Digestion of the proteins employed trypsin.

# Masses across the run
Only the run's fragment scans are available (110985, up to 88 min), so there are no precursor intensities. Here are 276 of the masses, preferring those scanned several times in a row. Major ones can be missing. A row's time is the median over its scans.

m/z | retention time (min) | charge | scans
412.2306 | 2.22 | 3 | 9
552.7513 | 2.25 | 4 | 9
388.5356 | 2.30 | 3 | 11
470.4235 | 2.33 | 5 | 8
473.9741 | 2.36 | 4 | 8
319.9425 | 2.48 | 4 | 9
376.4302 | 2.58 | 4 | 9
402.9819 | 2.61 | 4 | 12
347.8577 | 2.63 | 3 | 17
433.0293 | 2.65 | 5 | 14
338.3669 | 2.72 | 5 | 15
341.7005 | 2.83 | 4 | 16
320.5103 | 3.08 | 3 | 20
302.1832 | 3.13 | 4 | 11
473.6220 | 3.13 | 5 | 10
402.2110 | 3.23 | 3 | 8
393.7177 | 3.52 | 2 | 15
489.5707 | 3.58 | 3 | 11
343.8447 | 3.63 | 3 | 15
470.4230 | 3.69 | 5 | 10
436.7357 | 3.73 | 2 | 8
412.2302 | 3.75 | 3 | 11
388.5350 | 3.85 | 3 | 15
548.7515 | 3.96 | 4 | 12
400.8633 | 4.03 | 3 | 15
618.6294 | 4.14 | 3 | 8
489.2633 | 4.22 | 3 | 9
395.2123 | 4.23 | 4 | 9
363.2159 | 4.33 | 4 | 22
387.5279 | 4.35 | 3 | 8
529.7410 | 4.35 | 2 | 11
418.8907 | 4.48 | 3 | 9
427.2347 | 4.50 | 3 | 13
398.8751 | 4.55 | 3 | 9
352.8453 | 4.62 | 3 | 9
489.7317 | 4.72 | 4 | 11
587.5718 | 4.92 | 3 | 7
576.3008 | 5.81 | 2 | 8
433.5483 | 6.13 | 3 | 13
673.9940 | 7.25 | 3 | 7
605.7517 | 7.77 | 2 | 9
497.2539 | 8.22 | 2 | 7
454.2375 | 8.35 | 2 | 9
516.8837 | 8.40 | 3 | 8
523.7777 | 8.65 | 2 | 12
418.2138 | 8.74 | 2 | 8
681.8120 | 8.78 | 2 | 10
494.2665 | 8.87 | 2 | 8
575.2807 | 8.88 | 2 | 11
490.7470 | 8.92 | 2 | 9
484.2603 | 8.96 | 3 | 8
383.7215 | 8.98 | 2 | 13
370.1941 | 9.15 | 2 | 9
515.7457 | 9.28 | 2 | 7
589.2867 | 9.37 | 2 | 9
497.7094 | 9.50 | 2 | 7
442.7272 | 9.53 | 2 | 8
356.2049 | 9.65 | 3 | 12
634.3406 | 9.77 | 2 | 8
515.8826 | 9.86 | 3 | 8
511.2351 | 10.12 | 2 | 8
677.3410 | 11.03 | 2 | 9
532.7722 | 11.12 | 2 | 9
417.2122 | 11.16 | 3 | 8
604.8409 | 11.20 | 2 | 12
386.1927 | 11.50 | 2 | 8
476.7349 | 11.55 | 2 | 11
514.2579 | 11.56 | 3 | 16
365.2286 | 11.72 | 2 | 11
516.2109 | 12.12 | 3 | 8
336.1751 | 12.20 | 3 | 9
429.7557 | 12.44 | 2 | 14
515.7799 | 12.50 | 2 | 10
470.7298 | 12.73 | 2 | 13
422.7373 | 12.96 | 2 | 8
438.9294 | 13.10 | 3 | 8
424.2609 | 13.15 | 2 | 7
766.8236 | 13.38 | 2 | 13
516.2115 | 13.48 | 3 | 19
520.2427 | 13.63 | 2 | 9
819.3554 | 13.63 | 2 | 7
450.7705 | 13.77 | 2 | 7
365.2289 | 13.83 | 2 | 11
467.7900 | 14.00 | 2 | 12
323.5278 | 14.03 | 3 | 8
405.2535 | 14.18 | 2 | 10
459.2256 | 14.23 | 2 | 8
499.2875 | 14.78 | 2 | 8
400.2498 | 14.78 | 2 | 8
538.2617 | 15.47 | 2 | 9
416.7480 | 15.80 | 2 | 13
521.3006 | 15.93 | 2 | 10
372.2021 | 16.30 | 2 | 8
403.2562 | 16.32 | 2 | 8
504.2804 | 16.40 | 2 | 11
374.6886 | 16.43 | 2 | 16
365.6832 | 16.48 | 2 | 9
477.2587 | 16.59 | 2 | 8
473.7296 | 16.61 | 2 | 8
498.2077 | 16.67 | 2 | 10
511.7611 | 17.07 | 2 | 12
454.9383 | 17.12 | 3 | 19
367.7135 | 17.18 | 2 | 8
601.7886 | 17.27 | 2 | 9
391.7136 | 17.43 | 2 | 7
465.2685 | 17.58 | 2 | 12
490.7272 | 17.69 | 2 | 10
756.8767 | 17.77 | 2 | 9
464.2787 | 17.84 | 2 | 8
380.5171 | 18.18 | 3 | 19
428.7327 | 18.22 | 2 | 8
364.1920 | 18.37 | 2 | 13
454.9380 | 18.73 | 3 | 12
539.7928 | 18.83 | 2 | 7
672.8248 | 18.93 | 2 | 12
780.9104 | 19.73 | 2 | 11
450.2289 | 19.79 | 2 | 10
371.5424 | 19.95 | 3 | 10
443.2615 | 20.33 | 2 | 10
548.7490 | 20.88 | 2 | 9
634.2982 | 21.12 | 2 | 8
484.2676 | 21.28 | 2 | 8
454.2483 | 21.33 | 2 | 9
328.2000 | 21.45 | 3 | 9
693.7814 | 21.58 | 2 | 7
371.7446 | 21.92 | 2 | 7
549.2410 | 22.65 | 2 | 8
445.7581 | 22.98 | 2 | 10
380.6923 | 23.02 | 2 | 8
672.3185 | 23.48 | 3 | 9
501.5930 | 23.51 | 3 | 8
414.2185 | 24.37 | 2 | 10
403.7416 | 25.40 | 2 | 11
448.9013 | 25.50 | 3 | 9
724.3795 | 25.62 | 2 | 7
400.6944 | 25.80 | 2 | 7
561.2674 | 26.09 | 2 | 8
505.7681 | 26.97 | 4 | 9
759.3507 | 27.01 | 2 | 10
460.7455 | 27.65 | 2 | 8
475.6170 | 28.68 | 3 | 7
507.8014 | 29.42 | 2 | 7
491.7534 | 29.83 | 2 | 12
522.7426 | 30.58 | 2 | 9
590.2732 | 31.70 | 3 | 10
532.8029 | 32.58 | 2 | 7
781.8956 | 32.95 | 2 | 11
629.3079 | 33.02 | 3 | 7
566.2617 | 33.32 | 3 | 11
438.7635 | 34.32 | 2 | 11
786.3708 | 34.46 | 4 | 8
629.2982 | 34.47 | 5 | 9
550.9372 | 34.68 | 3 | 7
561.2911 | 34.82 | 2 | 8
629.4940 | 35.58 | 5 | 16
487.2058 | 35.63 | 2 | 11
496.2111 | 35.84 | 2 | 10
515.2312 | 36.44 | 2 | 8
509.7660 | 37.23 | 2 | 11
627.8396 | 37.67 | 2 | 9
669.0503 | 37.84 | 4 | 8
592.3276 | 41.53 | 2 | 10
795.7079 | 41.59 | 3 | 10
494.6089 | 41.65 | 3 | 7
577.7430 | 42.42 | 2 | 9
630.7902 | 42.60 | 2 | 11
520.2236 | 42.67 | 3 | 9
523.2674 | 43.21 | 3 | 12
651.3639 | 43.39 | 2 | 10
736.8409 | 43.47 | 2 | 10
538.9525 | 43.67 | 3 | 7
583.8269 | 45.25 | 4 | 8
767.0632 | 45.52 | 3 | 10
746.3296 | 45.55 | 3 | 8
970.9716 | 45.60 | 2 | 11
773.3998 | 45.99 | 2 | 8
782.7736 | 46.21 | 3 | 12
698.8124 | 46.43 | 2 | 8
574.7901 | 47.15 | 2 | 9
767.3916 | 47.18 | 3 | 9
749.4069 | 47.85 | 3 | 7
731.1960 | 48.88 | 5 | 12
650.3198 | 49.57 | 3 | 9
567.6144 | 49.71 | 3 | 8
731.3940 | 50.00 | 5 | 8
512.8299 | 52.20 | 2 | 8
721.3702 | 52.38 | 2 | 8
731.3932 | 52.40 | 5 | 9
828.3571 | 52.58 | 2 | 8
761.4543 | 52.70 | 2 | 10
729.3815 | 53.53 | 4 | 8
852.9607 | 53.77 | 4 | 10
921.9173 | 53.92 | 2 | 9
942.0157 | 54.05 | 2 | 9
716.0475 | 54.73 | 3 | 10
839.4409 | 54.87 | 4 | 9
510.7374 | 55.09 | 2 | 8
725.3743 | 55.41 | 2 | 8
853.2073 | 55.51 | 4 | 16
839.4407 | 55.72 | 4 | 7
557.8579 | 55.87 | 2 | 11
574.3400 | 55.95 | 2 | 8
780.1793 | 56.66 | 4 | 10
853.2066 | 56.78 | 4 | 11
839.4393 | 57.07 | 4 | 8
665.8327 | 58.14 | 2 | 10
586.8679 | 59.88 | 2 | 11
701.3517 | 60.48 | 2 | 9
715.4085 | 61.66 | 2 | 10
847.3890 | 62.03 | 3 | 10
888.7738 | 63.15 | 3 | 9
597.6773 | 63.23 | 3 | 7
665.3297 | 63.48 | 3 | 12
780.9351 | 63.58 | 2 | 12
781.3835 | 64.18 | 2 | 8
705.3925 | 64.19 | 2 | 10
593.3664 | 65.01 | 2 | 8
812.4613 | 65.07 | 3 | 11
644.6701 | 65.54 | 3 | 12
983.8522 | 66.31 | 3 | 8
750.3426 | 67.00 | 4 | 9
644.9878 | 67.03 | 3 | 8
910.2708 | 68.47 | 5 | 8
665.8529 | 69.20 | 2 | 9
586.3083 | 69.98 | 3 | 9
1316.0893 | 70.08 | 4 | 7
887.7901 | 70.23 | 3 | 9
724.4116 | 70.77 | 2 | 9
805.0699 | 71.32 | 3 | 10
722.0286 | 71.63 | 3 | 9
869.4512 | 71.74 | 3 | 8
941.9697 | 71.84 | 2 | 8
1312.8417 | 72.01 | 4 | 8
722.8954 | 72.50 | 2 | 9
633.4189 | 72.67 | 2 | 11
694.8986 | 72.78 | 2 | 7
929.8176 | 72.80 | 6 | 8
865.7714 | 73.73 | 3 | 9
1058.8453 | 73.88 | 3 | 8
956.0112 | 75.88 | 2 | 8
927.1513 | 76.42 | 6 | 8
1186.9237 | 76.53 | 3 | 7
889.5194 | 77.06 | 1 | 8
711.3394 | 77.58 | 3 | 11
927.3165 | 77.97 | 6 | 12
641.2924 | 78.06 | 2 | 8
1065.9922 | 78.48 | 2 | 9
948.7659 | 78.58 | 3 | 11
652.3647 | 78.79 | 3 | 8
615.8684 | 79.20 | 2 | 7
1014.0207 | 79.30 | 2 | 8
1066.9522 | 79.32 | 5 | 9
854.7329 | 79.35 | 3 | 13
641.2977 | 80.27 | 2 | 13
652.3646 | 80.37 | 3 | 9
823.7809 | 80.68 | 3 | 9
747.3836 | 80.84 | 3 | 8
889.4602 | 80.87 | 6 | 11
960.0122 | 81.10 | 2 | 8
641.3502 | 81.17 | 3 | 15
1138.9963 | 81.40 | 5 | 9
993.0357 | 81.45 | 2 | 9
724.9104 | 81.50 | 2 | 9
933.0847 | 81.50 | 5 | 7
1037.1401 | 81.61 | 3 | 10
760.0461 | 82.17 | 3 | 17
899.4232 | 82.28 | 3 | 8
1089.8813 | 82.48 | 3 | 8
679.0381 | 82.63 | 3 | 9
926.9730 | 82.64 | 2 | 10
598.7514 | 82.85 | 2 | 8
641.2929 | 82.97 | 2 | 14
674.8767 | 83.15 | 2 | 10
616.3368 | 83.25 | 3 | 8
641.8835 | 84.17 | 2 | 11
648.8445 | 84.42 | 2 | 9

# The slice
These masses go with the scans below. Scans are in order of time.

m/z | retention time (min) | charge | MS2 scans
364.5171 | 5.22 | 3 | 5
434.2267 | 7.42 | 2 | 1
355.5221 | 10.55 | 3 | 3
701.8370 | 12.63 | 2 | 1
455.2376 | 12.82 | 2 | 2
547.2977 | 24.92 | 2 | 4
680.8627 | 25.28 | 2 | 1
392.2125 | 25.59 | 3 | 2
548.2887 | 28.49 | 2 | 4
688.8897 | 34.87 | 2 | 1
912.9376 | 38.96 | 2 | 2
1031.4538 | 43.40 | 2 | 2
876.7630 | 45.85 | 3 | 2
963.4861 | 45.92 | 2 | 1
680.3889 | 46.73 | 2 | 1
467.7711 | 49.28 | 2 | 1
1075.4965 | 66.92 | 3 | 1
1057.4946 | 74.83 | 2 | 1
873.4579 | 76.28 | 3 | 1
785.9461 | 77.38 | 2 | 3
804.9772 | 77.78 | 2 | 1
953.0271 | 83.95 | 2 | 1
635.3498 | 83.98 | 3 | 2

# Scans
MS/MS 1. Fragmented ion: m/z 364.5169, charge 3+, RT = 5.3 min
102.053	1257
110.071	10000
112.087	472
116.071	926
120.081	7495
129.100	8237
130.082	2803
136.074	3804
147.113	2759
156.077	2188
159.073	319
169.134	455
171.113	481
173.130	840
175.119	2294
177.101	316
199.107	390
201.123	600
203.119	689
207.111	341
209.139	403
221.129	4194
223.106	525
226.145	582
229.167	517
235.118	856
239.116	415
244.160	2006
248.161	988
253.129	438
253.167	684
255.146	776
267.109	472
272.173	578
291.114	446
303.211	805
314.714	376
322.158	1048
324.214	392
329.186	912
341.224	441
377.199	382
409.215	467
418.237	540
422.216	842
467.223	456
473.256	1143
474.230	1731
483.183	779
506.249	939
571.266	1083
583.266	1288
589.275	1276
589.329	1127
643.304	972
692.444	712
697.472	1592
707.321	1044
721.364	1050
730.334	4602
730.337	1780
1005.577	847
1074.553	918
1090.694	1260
Possible sequences:
* TFISHEETK 0.99
Assignments: 147.113 y1 | 248.161 y2 | 377.199 y3 | 506.249 y4 | 643.304 y5 | 322.158 y5^2 | 730.337 y6 | 422.216 y7^2 | 116.071 y2-NH3^2 | 221.129 a2 | 467.223 int(ISHE) | 483.183 int(SHEE) | 110.071 imm H | 120.081 imm F

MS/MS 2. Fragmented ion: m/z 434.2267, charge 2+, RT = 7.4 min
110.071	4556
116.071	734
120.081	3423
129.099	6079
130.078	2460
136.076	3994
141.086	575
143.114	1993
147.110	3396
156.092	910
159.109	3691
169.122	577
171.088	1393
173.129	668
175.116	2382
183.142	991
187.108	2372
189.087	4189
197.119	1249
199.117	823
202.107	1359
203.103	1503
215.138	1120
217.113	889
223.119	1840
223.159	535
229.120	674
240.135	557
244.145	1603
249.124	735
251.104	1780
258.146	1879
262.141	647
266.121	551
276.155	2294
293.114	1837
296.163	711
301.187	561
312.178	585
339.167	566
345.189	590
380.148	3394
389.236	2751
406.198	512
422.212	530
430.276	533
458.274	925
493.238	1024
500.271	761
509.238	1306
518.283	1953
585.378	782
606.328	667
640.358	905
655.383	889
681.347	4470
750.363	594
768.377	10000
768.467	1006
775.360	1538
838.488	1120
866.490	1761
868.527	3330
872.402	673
Possible sequences:
* VSYEIEK 0.99
Assignments: 147.110 y1 | 276.155 y2 | 389.236 y3 | 518.283 y4 | 681.347 y5 | 768.377 y6 | 187.108 b2 | 258.146 y2-H2O | 500.271 y4-H2O | 750.363 y6-H2O | 380.148 int(SYE) | 406.198 int(YEI) | 136.076 imm Y

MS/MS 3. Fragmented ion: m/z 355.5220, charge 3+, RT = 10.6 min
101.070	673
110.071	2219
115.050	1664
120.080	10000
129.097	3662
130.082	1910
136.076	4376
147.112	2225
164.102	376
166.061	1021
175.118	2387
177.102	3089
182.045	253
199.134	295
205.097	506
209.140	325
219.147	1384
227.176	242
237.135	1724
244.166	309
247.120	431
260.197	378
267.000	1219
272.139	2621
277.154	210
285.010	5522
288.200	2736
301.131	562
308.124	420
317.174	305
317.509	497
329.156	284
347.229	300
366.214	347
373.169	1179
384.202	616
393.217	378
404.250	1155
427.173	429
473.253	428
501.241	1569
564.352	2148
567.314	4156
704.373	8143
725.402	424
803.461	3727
Possible sequences:
* GGFVHYGSIK 0.99
Assignments: 147.112 y1 | 260.197 y2 | 347.229 y3 | 404.250 y4 | 567.314 y5 | 704.373 y6 | 317.509 y8^3 | 115.050 b2 | 393.217 y7-H2O^2 | 177.102 int(GF-CO) | 205.097 int(GF) | 209.140 int(VH-CO) | 237.135 int(VH) | 301.131 int(HY) | 308.124 int(YGS) | 384.202 int(FVH) | 110.071 imm H | 120.080 imm F | 136.076 imm Y

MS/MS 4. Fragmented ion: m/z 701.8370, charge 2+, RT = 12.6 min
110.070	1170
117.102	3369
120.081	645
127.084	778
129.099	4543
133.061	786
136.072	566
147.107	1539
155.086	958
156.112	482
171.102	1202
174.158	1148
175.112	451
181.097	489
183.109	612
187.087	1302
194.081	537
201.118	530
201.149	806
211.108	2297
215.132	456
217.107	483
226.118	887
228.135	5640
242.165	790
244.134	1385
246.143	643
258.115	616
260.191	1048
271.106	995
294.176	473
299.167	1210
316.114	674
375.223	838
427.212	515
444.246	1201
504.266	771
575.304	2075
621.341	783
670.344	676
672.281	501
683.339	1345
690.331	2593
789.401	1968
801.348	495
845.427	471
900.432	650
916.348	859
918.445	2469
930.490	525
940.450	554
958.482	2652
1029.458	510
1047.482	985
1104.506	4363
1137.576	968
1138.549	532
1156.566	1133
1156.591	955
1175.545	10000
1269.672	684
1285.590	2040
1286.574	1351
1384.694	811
Possible sequences:
* VQAGEEVDAEDLK 0.99
Assignments: 375.223 y3 | 504.266 y4 | 575.304 y5 | 690.331 y6 | 789.401 y7 | 918.445 y8 | 1047.482 y9 | 1104.506 y10 | 1175.545 y11 | 228.135 b2 | 900.432 y8-H2O | 1285.590 y12-H2O | 1286.574 y12-NH3 | 211.108 b2-NH3 | 316.114 int(GEE)

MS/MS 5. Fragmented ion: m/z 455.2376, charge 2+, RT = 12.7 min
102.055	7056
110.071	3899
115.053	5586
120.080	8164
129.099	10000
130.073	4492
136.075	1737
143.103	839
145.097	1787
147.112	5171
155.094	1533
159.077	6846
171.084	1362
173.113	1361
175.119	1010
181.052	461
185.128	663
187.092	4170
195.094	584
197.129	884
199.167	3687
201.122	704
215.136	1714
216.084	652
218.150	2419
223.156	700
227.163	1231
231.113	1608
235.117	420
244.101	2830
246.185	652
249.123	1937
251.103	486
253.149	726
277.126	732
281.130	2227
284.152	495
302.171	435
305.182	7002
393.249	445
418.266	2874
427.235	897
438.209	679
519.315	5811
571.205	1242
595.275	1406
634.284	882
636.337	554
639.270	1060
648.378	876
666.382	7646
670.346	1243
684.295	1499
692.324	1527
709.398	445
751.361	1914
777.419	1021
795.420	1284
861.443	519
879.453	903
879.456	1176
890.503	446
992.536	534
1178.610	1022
Possible sequences:
* GGEFTISAK 0.99
Assignments: 147.112 y1 | 218.150 y2 | 305.182 y3 | 418.266 y4 | 519.315 y5 | 666.382 y6 | 795.420 y7 | 692.324 b7 | 201.122 y2-NH3 | 648.378 y6-H2O | 777.419 y7-H2O | 302.171 int(TIS) | 102.055 imm E | 120.080 imm F
Likely also present: DAGEIKDDGAFVK [z=3] - 393.249 y3 | 636.337 y6 | 751.361 y7 | 879.456 y8 | 992.536 y9 | 1178.610 y11

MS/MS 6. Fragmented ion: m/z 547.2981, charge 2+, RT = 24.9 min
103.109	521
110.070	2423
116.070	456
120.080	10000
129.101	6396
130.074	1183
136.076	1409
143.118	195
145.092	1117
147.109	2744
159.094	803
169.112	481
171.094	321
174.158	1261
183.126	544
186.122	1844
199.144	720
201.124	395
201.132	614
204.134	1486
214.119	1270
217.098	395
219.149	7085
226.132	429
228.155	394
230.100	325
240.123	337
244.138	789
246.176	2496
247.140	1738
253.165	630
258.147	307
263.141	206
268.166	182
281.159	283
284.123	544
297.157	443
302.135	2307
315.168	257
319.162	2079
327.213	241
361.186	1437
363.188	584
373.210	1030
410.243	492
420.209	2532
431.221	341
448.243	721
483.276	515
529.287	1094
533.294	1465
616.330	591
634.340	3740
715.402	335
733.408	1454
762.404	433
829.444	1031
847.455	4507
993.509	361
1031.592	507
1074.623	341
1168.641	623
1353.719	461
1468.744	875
Possible sequences:
* FVNVTLTN(deam)GK 0.99
Assignments: 204.134 y2 | 319.162 y3 | 420.209 y4 | 533.294 y5 | 634.340 y6 | 733.408 y7 | 847.455 y8 | 361.186 b3 | 129.101 y1-H2O | 186.122 y2-H2O | 302.135 y3-NH3 | 258.147 y5-H2O^2 | 616.330 y6-H2O | 715.402 y7-H2O | 829.444 y8-H2O | 219.149 a2 | 201.124 int(VT) | 214.119 int(VN) | 297.157 int(NVT-H2O) | 315.168 int(NVT) | 120.080 imm F

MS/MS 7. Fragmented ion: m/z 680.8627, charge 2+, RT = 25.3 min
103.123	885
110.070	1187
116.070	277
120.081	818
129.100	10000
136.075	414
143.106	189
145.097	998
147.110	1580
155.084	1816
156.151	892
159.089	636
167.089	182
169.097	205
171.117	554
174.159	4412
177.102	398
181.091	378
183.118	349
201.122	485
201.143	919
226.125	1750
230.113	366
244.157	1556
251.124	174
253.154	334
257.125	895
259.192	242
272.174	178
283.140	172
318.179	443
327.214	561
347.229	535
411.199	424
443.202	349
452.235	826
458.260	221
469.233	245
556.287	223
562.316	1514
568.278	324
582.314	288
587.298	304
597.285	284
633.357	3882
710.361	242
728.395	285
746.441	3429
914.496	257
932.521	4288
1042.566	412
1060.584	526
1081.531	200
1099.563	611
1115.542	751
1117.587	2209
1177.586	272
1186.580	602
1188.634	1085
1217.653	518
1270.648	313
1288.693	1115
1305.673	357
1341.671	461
Possible sequences:
* ATAGQWIASQTVK 0.99
Assignments: 147.110 y1 | 347.229 y3 | 562.316 y5 | 633.357 y6 | 746.441 y7 | 932.521 y8 | 1060.584 y9 | 1117.587 y10 | 1188.634 y11 | 1115.542 b11 | 458.260 y4-NH3 | 914.496 y8-H2O | 1042.566 y9-H2O | 155.084 b2-H2O | 283.140 b4-H2O | 411.199 b5-H2O | 597.285 b6-H2O | 710.361 b7-H2O | 145.097 a2 | 201.122 int(TV) | 230.113 int(QT) | 257.125 int(AGQ) | 443.202 int(AGQW) | 159.089 imm W

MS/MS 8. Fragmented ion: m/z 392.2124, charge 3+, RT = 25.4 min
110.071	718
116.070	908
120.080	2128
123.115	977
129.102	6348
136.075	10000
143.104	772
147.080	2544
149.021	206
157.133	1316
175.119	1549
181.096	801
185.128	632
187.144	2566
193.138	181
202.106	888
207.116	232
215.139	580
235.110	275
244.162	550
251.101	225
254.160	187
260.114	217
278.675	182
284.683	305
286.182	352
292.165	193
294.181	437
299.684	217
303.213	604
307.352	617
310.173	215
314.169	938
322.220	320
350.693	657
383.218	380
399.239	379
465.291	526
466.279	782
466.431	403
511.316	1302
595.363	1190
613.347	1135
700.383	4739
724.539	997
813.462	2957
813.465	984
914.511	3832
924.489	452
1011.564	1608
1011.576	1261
Possible sequences:
* YPTLSFYKR 0.99
Assignments: 175.119 y1 | 303.213 y2 | 466.279 y3 | 613.347 y4 | 700.383 y5 | 350.693 y5^2 | 813.462 y6 | 914.511 y7 | 1011.564 y8 | 187.144 int(TL-CO) | 215.139 int(TL) | 235.110 int(SF) | 292.165 int(YK) | 120.080 imm F | 136.075 imm Y

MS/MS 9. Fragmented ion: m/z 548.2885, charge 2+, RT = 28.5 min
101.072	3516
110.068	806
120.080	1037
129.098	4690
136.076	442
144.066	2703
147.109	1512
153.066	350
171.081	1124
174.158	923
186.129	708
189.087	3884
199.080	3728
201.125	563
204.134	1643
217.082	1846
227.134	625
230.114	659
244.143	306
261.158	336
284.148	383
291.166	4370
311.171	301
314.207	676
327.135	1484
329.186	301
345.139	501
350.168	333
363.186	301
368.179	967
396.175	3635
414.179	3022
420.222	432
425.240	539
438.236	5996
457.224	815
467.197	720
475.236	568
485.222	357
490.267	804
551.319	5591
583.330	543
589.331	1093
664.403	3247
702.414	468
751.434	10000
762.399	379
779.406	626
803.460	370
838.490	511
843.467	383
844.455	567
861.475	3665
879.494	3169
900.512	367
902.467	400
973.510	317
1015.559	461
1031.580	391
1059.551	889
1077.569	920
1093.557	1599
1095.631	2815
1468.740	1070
Possible sequences:
* DTQSIIFSGK 0.50
* DTQSILFSGK 0.50
Assignments (best match): 204.134 y2 | 291.166 y3 | 438.236 y4 | 551.319 y5 | 664.403 y6 | 751.434 y7 | 879.494 y8 | 217.082 b2 | 345.139 b3 | 420.222 y4-H2O | 861.475 y8-H2O | 189.087 a2 | 201.125 int(SI) | 230.114 int(TQ) | 261.158 int(IF) | 314.207 int(SII) | 101.072 imm Q | 120.080 imm F

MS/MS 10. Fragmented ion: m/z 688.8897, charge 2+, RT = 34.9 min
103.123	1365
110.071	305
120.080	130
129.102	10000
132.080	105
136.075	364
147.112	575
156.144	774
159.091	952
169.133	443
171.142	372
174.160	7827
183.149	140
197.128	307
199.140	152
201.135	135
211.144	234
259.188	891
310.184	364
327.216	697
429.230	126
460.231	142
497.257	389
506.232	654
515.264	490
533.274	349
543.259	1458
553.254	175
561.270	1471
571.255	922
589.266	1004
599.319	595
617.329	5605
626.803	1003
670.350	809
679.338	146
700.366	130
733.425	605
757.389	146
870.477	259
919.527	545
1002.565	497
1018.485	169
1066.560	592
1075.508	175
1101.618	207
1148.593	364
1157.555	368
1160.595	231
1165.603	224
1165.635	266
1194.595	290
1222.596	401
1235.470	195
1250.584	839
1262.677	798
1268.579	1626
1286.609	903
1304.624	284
Possible sequences:
* IPVM(ox)SVGLGPVYK with an M+1 precursor 0.90
Assignments: 147.112 y1 | 733.425 y7 | 919.527 y9 | 1066.560 y10 | 1165.635 y11 | 1262.677 y12 | 211.144 b2 | 700.366 b7 | 870.477 b9 | 129.102 y1-H2O | 1002.565 y10-CH4SO | 1148.593 y11-NH3 | 183.149 a2 | 136.075 imm Y

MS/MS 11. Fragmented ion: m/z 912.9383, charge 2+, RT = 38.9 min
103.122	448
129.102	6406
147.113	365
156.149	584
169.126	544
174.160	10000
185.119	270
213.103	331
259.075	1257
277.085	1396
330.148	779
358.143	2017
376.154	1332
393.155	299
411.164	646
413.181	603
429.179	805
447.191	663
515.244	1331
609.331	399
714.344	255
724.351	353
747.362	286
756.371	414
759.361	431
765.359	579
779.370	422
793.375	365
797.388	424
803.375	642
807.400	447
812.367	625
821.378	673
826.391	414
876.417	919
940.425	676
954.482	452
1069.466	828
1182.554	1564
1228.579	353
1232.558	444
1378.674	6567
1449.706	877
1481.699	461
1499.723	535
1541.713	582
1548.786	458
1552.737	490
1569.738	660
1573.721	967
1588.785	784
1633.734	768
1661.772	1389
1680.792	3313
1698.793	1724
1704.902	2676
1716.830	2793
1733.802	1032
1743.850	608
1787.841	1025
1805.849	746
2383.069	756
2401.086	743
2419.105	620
Possible sequences:
* EM(ox)VAPVLESEDALYDK 0.90
Assignments: 147.113 y1 | 724.351 y6 | 940.425 y8 | 1069.466 y9 | 1182.554 y10 | 1378.674 y12 | 1449.706 y13 | 1548.786 y14 | 277.085 b2 | 376.154 b3 | 447.191 b4 | 129.102 y1-H2O | 259.075 b2-H2O | 358.143 b3-H2O | 429.179 b4-H2O | 1499.723 b14-CH4SO

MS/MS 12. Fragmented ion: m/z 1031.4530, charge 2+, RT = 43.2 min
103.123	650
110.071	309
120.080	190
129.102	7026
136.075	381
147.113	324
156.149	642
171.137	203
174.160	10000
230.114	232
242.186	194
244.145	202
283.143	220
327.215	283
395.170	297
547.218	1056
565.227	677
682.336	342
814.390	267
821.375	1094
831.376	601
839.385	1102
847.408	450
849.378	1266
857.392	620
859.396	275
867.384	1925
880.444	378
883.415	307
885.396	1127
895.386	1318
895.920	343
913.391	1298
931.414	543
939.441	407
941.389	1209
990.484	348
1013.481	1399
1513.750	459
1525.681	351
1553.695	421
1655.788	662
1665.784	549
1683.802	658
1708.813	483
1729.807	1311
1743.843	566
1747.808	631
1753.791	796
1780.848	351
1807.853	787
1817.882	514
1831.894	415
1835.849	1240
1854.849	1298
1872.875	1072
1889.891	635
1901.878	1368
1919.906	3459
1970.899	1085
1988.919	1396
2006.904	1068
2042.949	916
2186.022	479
Possible sequences: none found

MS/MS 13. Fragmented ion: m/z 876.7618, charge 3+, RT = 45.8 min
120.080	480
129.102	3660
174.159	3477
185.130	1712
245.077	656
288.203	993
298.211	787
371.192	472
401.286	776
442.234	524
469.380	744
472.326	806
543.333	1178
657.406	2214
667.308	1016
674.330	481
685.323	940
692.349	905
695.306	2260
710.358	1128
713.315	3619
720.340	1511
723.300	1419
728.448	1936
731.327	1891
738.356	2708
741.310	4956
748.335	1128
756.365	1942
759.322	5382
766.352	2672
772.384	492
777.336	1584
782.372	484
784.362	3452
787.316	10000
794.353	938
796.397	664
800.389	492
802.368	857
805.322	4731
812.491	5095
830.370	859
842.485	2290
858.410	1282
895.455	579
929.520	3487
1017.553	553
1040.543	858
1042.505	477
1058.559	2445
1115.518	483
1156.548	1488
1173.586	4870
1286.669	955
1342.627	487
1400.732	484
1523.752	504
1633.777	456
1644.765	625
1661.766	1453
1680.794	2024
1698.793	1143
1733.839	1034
Possible sequences:
* IALADAGDSVEDANLDESNANAAILR 0.99
Assignments: 288.203 y2 | 401.286 y3 | 472.326 y4 | 657.406 y6 | 728.448 y7 | 842.485 y8 | 929.520 y9 | 1058.559 y10 | 1173.586 y11 | 1286.669 y12 | 1400.732 y13 | 858.410 y16^2 | 185.130 b2 | 298.211 b3 | 1042.505 b11 | 1342.627 b14 | 1040.543 y10-H2O | 1156.548 y11-NH3 | 692.349 y13-NH3^2 | 1698.793 y16-NH3 | 796.397 b9-H2O | 895.455 b10-H2O | 371.192 int(ALAD)

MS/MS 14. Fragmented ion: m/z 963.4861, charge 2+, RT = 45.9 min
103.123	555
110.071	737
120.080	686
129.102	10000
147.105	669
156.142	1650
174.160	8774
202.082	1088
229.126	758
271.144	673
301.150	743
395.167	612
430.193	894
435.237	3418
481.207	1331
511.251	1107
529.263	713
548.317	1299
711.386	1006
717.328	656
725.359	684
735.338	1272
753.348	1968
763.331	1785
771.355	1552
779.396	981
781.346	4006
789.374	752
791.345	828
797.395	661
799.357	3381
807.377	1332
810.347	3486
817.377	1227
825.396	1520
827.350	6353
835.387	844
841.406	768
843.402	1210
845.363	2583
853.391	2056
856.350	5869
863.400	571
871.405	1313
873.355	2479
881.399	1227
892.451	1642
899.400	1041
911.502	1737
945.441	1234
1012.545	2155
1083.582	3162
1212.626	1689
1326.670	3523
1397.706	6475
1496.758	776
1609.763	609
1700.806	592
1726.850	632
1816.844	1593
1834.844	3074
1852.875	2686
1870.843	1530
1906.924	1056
Possible sequences:
* EVSNVANEATSLYLPYR 0.99
Assignments: 435.237 y3 | 548.317 y4 | 711.386 y5 | 911.502 y7 | 1012.545 y8 | 1083.582 y9 | 1212.626 y10 | 1326.670 y11 | 1397.706 y12 | 1496.758 y13 | 430.193 b4 | 529.263 b5 | 797.395 y14-NH3^2 | 511.251 b5-H2O | 301.150 int(VSN)

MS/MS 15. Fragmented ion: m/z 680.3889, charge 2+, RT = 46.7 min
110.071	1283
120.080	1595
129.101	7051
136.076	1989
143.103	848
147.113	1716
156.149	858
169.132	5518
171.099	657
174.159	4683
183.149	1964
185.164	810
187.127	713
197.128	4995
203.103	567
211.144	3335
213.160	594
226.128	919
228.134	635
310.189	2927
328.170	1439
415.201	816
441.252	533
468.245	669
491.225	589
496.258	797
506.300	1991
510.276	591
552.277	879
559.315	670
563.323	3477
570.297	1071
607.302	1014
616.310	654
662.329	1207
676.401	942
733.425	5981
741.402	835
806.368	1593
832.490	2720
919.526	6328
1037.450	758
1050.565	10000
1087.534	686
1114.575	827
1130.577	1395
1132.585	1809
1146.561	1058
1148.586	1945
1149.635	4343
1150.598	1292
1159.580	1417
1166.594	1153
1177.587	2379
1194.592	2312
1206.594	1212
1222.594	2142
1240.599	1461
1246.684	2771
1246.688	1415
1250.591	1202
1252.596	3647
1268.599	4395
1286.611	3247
Possible sequences:
* IPVMSVGLGPVYK 0.99
Assignments: 147.113 y1 | 506.300 y4 | 563.323 y5 | 676.401 y6 | 733.425 y7 | 832.490 y8 | 919.526 y9 | 1050.565 y10 | 1149.635 y11 | 1246.688 y12 | 211.144 b2 | 441.252 b4 | 129.101 y1-H2O | 510.276 b5-H2O | 183.149 a2 | 228.134 int(GLG) | 328.170 int(PVM) | 415.201 int(PVMS) | 136.076 imm Y

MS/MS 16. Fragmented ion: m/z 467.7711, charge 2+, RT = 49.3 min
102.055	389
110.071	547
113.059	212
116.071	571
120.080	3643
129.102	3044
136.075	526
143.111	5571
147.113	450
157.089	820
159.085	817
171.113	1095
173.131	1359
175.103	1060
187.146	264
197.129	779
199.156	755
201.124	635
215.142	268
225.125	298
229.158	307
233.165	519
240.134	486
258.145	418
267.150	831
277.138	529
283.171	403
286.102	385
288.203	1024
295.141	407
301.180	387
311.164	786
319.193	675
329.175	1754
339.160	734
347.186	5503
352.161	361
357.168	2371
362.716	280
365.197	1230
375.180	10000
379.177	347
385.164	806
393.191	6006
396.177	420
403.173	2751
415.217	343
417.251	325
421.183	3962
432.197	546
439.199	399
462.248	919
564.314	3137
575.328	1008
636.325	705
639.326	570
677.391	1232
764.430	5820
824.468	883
Possible sequences:
* GISLFEIR 0.95
Assignments: 288.203 y2 | 564.314 y4 | 764.430 y6 | 171.113 b2 | 258.145 b3 | 240.134 b3-H2O | 102.055 imm E | 120.080 imm F

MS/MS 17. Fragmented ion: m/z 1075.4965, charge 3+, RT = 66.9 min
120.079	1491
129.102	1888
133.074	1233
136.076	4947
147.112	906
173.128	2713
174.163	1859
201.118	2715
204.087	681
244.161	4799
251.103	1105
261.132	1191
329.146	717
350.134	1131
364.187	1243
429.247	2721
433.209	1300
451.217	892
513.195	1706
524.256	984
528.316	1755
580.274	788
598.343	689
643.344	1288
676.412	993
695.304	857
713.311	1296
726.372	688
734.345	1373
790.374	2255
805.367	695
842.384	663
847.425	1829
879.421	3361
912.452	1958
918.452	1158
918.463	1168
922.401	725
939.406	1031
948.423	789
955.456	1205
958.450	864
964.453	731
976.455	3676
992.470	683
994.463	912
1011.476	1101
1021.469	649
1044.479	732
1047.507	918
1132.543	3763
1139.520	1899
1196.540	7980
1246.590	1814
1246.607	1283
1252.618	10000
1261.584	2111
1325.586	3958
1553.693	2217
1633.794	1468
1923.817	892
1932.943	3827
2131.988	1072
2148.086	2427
Possible sequences: no confident match
Several fragments fit a peptide of similar m/z: SLYSFDLEGYWM(ox)DVGQPK [z=2] - 147.112 y1 | 364.187 b3 | 429.247 y4 | 451.217 b4 | 528.316 y5 | 643.344 y6 | 713.311 b6 | 790.374 y7 | 976.455 y8 | 1139.520 y9 | 1196.540 y10 | 1325.586 y11 | 1553.693 y13

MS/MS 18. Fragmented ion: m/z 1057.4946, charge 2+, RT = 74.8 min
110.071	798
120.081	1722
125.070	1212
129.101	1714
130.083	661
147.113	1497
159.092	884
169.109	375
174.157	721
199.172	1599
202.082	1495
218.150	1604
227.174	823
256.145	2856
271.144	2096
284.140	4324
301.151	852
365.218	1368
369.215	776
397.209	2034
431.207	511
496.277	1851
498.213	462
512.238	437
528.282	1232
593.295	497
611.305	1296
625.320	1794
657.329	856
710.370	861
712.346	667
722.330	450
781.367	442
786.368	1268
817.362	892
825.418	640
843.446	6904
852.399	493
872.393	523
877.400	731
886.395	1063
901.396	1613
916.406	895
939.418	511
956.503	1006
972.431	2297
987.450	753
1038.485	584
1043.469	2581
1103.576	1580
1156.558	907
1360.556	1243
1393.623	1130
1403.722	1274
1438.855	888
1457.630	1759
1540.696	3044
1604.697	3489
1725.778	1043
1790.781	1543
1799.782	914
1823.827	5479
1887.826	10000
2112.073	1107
Possible sequences:
* LLPWFD(-h2o)GM(ox)LAADEEYFAK 0.90
Assignments: 147.113 y1 | 218.150 y2 | 365.218 y3 | 528.282 y4 | 657.329 y5 | 786.368 y6 | 901.396 y7 | 972.431 y8 | 1043.469 y9 | 1156.558 y10 | 1457.630 y13 | 1604.697 y14 | 1790.781 y15 | 1887.826 y16 | 227.174 b2 | 129.101 y1-H2O | 1393.623 y13-CH4SO | 1540.696 y14-CH4SO | 1823.827 y16-CH4SO | 431.207 int(PWF) | 120.081 imm F | 159.092 imm W

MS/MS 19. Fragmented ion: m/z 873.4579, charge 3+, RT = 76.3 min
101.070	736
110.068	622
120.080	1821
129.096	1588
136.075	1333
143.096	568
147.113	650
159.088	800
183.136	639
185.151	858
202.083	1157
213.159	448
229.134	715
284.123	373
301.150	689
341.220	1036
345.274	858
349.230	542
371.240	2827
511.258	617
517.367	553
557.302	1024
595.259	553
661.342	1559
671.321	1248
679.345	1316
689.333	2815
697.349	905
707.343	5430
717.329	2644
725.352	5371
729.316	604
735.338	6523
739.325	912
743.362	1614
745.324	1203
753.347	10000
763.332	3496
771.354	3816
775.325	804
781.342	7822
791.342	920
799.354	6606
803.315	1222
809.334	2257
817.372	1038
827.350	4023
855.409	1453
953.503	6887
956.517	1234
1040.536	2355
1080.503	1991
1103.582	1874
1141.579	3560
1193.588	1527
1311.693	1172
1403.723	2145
Possible sequences:
* LVQFFSEGGDILAVTSPEGLADPVR with an M+1 precursor 0.90
Assignments: 371.240 y3 | 557.302 y5 | 953.503 y9 | 1040.536 y10 | 1141.579 y11 | 1311.693 y13 | 213.159 b2 | 341.220 b3 | 1080.503 b10 | 1193.588 b11 | 284.123 int(PEG) | 101.070 imm Q | 120.080 imm F

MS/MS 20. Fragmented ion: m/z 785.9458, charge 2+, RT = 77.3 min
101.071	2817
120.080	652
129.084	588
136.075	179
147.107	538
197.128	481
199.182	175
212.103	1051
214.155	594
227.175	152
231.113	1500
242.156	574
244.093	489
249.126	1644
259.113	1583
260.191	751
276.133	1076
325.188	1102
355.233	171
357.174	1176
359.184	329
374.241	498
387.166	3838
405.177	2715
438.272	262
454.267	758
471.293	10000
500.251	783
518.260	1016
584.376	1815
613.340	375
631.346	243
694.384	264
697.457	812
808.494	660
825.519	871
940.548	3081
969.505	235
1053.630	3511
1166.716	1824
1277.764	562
Possible sequences:
* EFQIIDQLLPNLK 0.99
Assignments: 374.241 y3 | 471.293 y4 | 584.376 y5 | 697.457 y6 | 825.519 y7 | 940.548 y8 | 1053.630 y9 | 1166.716 y10 | 405.177 b3 | 518.260 b4 | 631.346 b5 | 454.267 y4-NH3 | 808.494 y7-NH3 | 387.166 b3-H2O | 500.251 b4-H2O | 613.340 b5-H2O | 969.505 b8-H2O | 249.126 a2 | 199.182 int(II-CO) | 212.103 int(PN) | 227.175 int(II) | 244.093 int(DQ) | 276.133 int(FQ) | 325.188 int(LPN) | 355.233 int(QII) | 357.174 int(IDQ) | 438.272 int(LLPN) | 101.071 imm Q | 120.080 imm F

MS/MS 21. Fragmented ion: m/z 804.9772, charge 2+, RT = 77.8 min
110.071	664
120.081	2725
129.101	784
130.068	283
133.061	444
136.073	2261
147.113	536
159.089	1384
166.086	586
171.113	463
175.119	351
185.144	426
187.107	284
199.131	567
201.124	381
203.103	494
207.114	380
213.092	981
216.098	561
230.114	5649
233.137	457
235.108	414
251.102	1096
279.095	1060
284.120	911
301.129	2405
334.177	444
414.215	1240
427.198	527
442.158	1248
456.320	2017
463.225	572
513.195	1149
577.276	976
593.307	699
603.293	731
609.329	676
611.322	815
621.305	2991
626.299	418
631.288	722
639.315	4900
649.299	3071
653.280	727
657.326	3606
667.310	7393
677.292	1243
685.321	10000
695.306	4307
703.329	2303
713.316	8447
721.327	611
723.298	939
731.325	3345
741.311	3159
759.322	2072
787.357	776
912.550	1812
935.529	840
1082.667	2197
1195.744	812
Possible sequences:
* WNLLGIVSAAQPIVK 0.90
Assignments: 147.113 y1 | 456.320 y4 | 912.550 y9 | 1082.667 y11 | 1195.744 y12 | 301.129 b2 | 414.215 b3 | 129.101 y1-H2O | 159.089 imm W

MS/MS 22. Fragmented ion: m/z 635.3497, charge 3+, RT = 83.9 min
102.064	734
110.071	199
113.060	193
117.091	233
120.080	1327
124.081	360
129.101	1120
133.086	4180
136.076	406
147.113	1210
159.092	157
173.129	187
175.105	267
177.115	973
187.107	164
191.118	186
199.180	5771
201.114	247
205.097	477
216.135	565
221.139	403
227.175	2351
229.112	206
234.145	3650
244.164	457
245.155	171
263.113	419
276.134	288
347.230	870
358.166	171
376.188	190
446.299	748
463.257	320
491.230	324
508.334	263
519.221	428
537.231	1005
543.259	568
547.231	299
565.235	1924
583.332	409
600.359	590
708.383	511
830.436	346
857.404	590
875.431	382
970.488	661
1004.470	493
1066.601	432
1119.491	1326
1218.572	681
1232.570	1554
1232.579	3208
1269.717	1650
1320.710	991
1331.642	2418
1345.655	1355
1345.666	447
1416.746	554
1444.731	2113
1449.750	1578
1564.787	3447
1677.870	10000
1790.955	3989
Possible sequences:
* ILIDEVRDEIFDVISK 0.99
Assignments: 147.113 y1 | 234.145 y2 | 347.230 y3 | 446.299 y4 | 1320.710 y11 | 1449.750 y12 | 1564.787 y13 | 1677.870 y14 | 1790.955 y15 | 227.175 b2 | 129.101 y1-H2O | 216.135 y2-H2O | 830.436 y14-H2O^2 | 199.180 a2 | 376.188 int(IFD) | 120.080 imm F

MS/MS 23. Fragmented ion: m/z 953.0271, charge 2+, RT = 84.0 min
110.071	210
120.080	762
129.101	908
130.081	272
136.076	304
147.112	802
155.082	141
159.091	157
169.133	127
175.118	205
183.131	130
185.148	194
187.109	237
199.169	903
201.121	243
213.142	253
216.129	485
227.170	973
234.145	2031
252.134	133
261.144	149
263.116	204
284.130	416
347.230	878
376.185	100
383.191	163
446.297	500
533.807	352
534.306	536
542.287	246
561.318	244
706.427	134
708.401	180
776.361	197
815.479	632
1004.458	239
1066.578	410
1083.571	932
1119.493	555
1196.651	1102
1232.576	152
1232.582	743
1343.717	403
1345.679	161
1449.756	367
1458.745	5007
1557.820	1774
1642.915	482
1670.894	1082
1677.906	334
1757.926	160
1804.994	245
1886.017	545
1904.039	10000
Possible sequences:
* ILIDEVRDEIFDVISK with an M+1 precursor 0.99
Assignments: 147.112 y1 | 234.145 y2 | 347.230 y3 | 446.297 y4 | 561.318 y5 | 1449.756 y12 | 1083.571 b9 | 542.287 b9^2 | 1196.651 b10 | 1343.717 b11 | 1458.745 b12 | 1557.820 b13 | 1670.894 b14 | 1757.926 b15 | 129.101 y1-H2O | 1904.039 precursor | 201.121 int(IS) | 376.185 int(IFD) | 120.080 imm F

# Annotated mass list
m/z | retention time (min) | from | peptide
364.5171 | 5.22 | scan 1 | TFISHEETK
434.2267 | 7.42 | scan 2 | VSYEIEK
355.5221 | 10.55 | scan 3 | GGFVHYGSIK
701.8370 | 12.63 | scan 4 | VQAGEEVDAEDLK
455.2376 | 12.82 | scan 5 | GGEFTISAK
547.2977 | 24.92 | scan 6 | FVNVTLTN(deam)GK
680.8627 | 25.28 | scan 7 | ATAGQWIASQTVK
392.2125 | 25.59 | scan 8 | YPTLSFYKR
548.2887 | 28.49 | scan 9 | DTQSIIFSGK (I or L uncertain)
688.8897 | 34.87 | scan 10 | IPVM(ox)SVGLGPVYK with an M+1 precursor
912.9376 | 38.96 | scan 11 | EM(ox)VAPVLESEDALYDK
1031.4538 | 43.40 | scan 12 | not assigned
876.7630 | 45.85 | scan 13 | IALADAGDSVEDANLDESNANAAILR
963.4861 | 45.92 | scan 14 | EVSNVANEATSLYLPYR
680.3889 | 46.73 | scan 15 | IPVMSVGLGPVYK
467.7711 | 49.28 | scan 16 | GISLFEIR
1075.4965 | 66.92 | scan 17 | not assigned
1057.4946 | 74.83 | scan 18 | LLPWFD(-h2o)GM(ox)LAADEEYFAK
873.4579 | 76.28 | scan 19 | LVQFFSEGGDILAVTSPEGLADPVR with an M+1 precursor
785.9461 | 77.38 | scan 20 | EFQIIDQLLPNLK
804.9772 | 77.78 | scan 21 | WNLLGIVSAAQPIVK
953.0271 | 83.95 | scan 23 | ILIDEVRDEIFDVISK with an M+1 precursor
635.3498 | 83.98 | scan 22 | ILIDEVRDEIFDVISK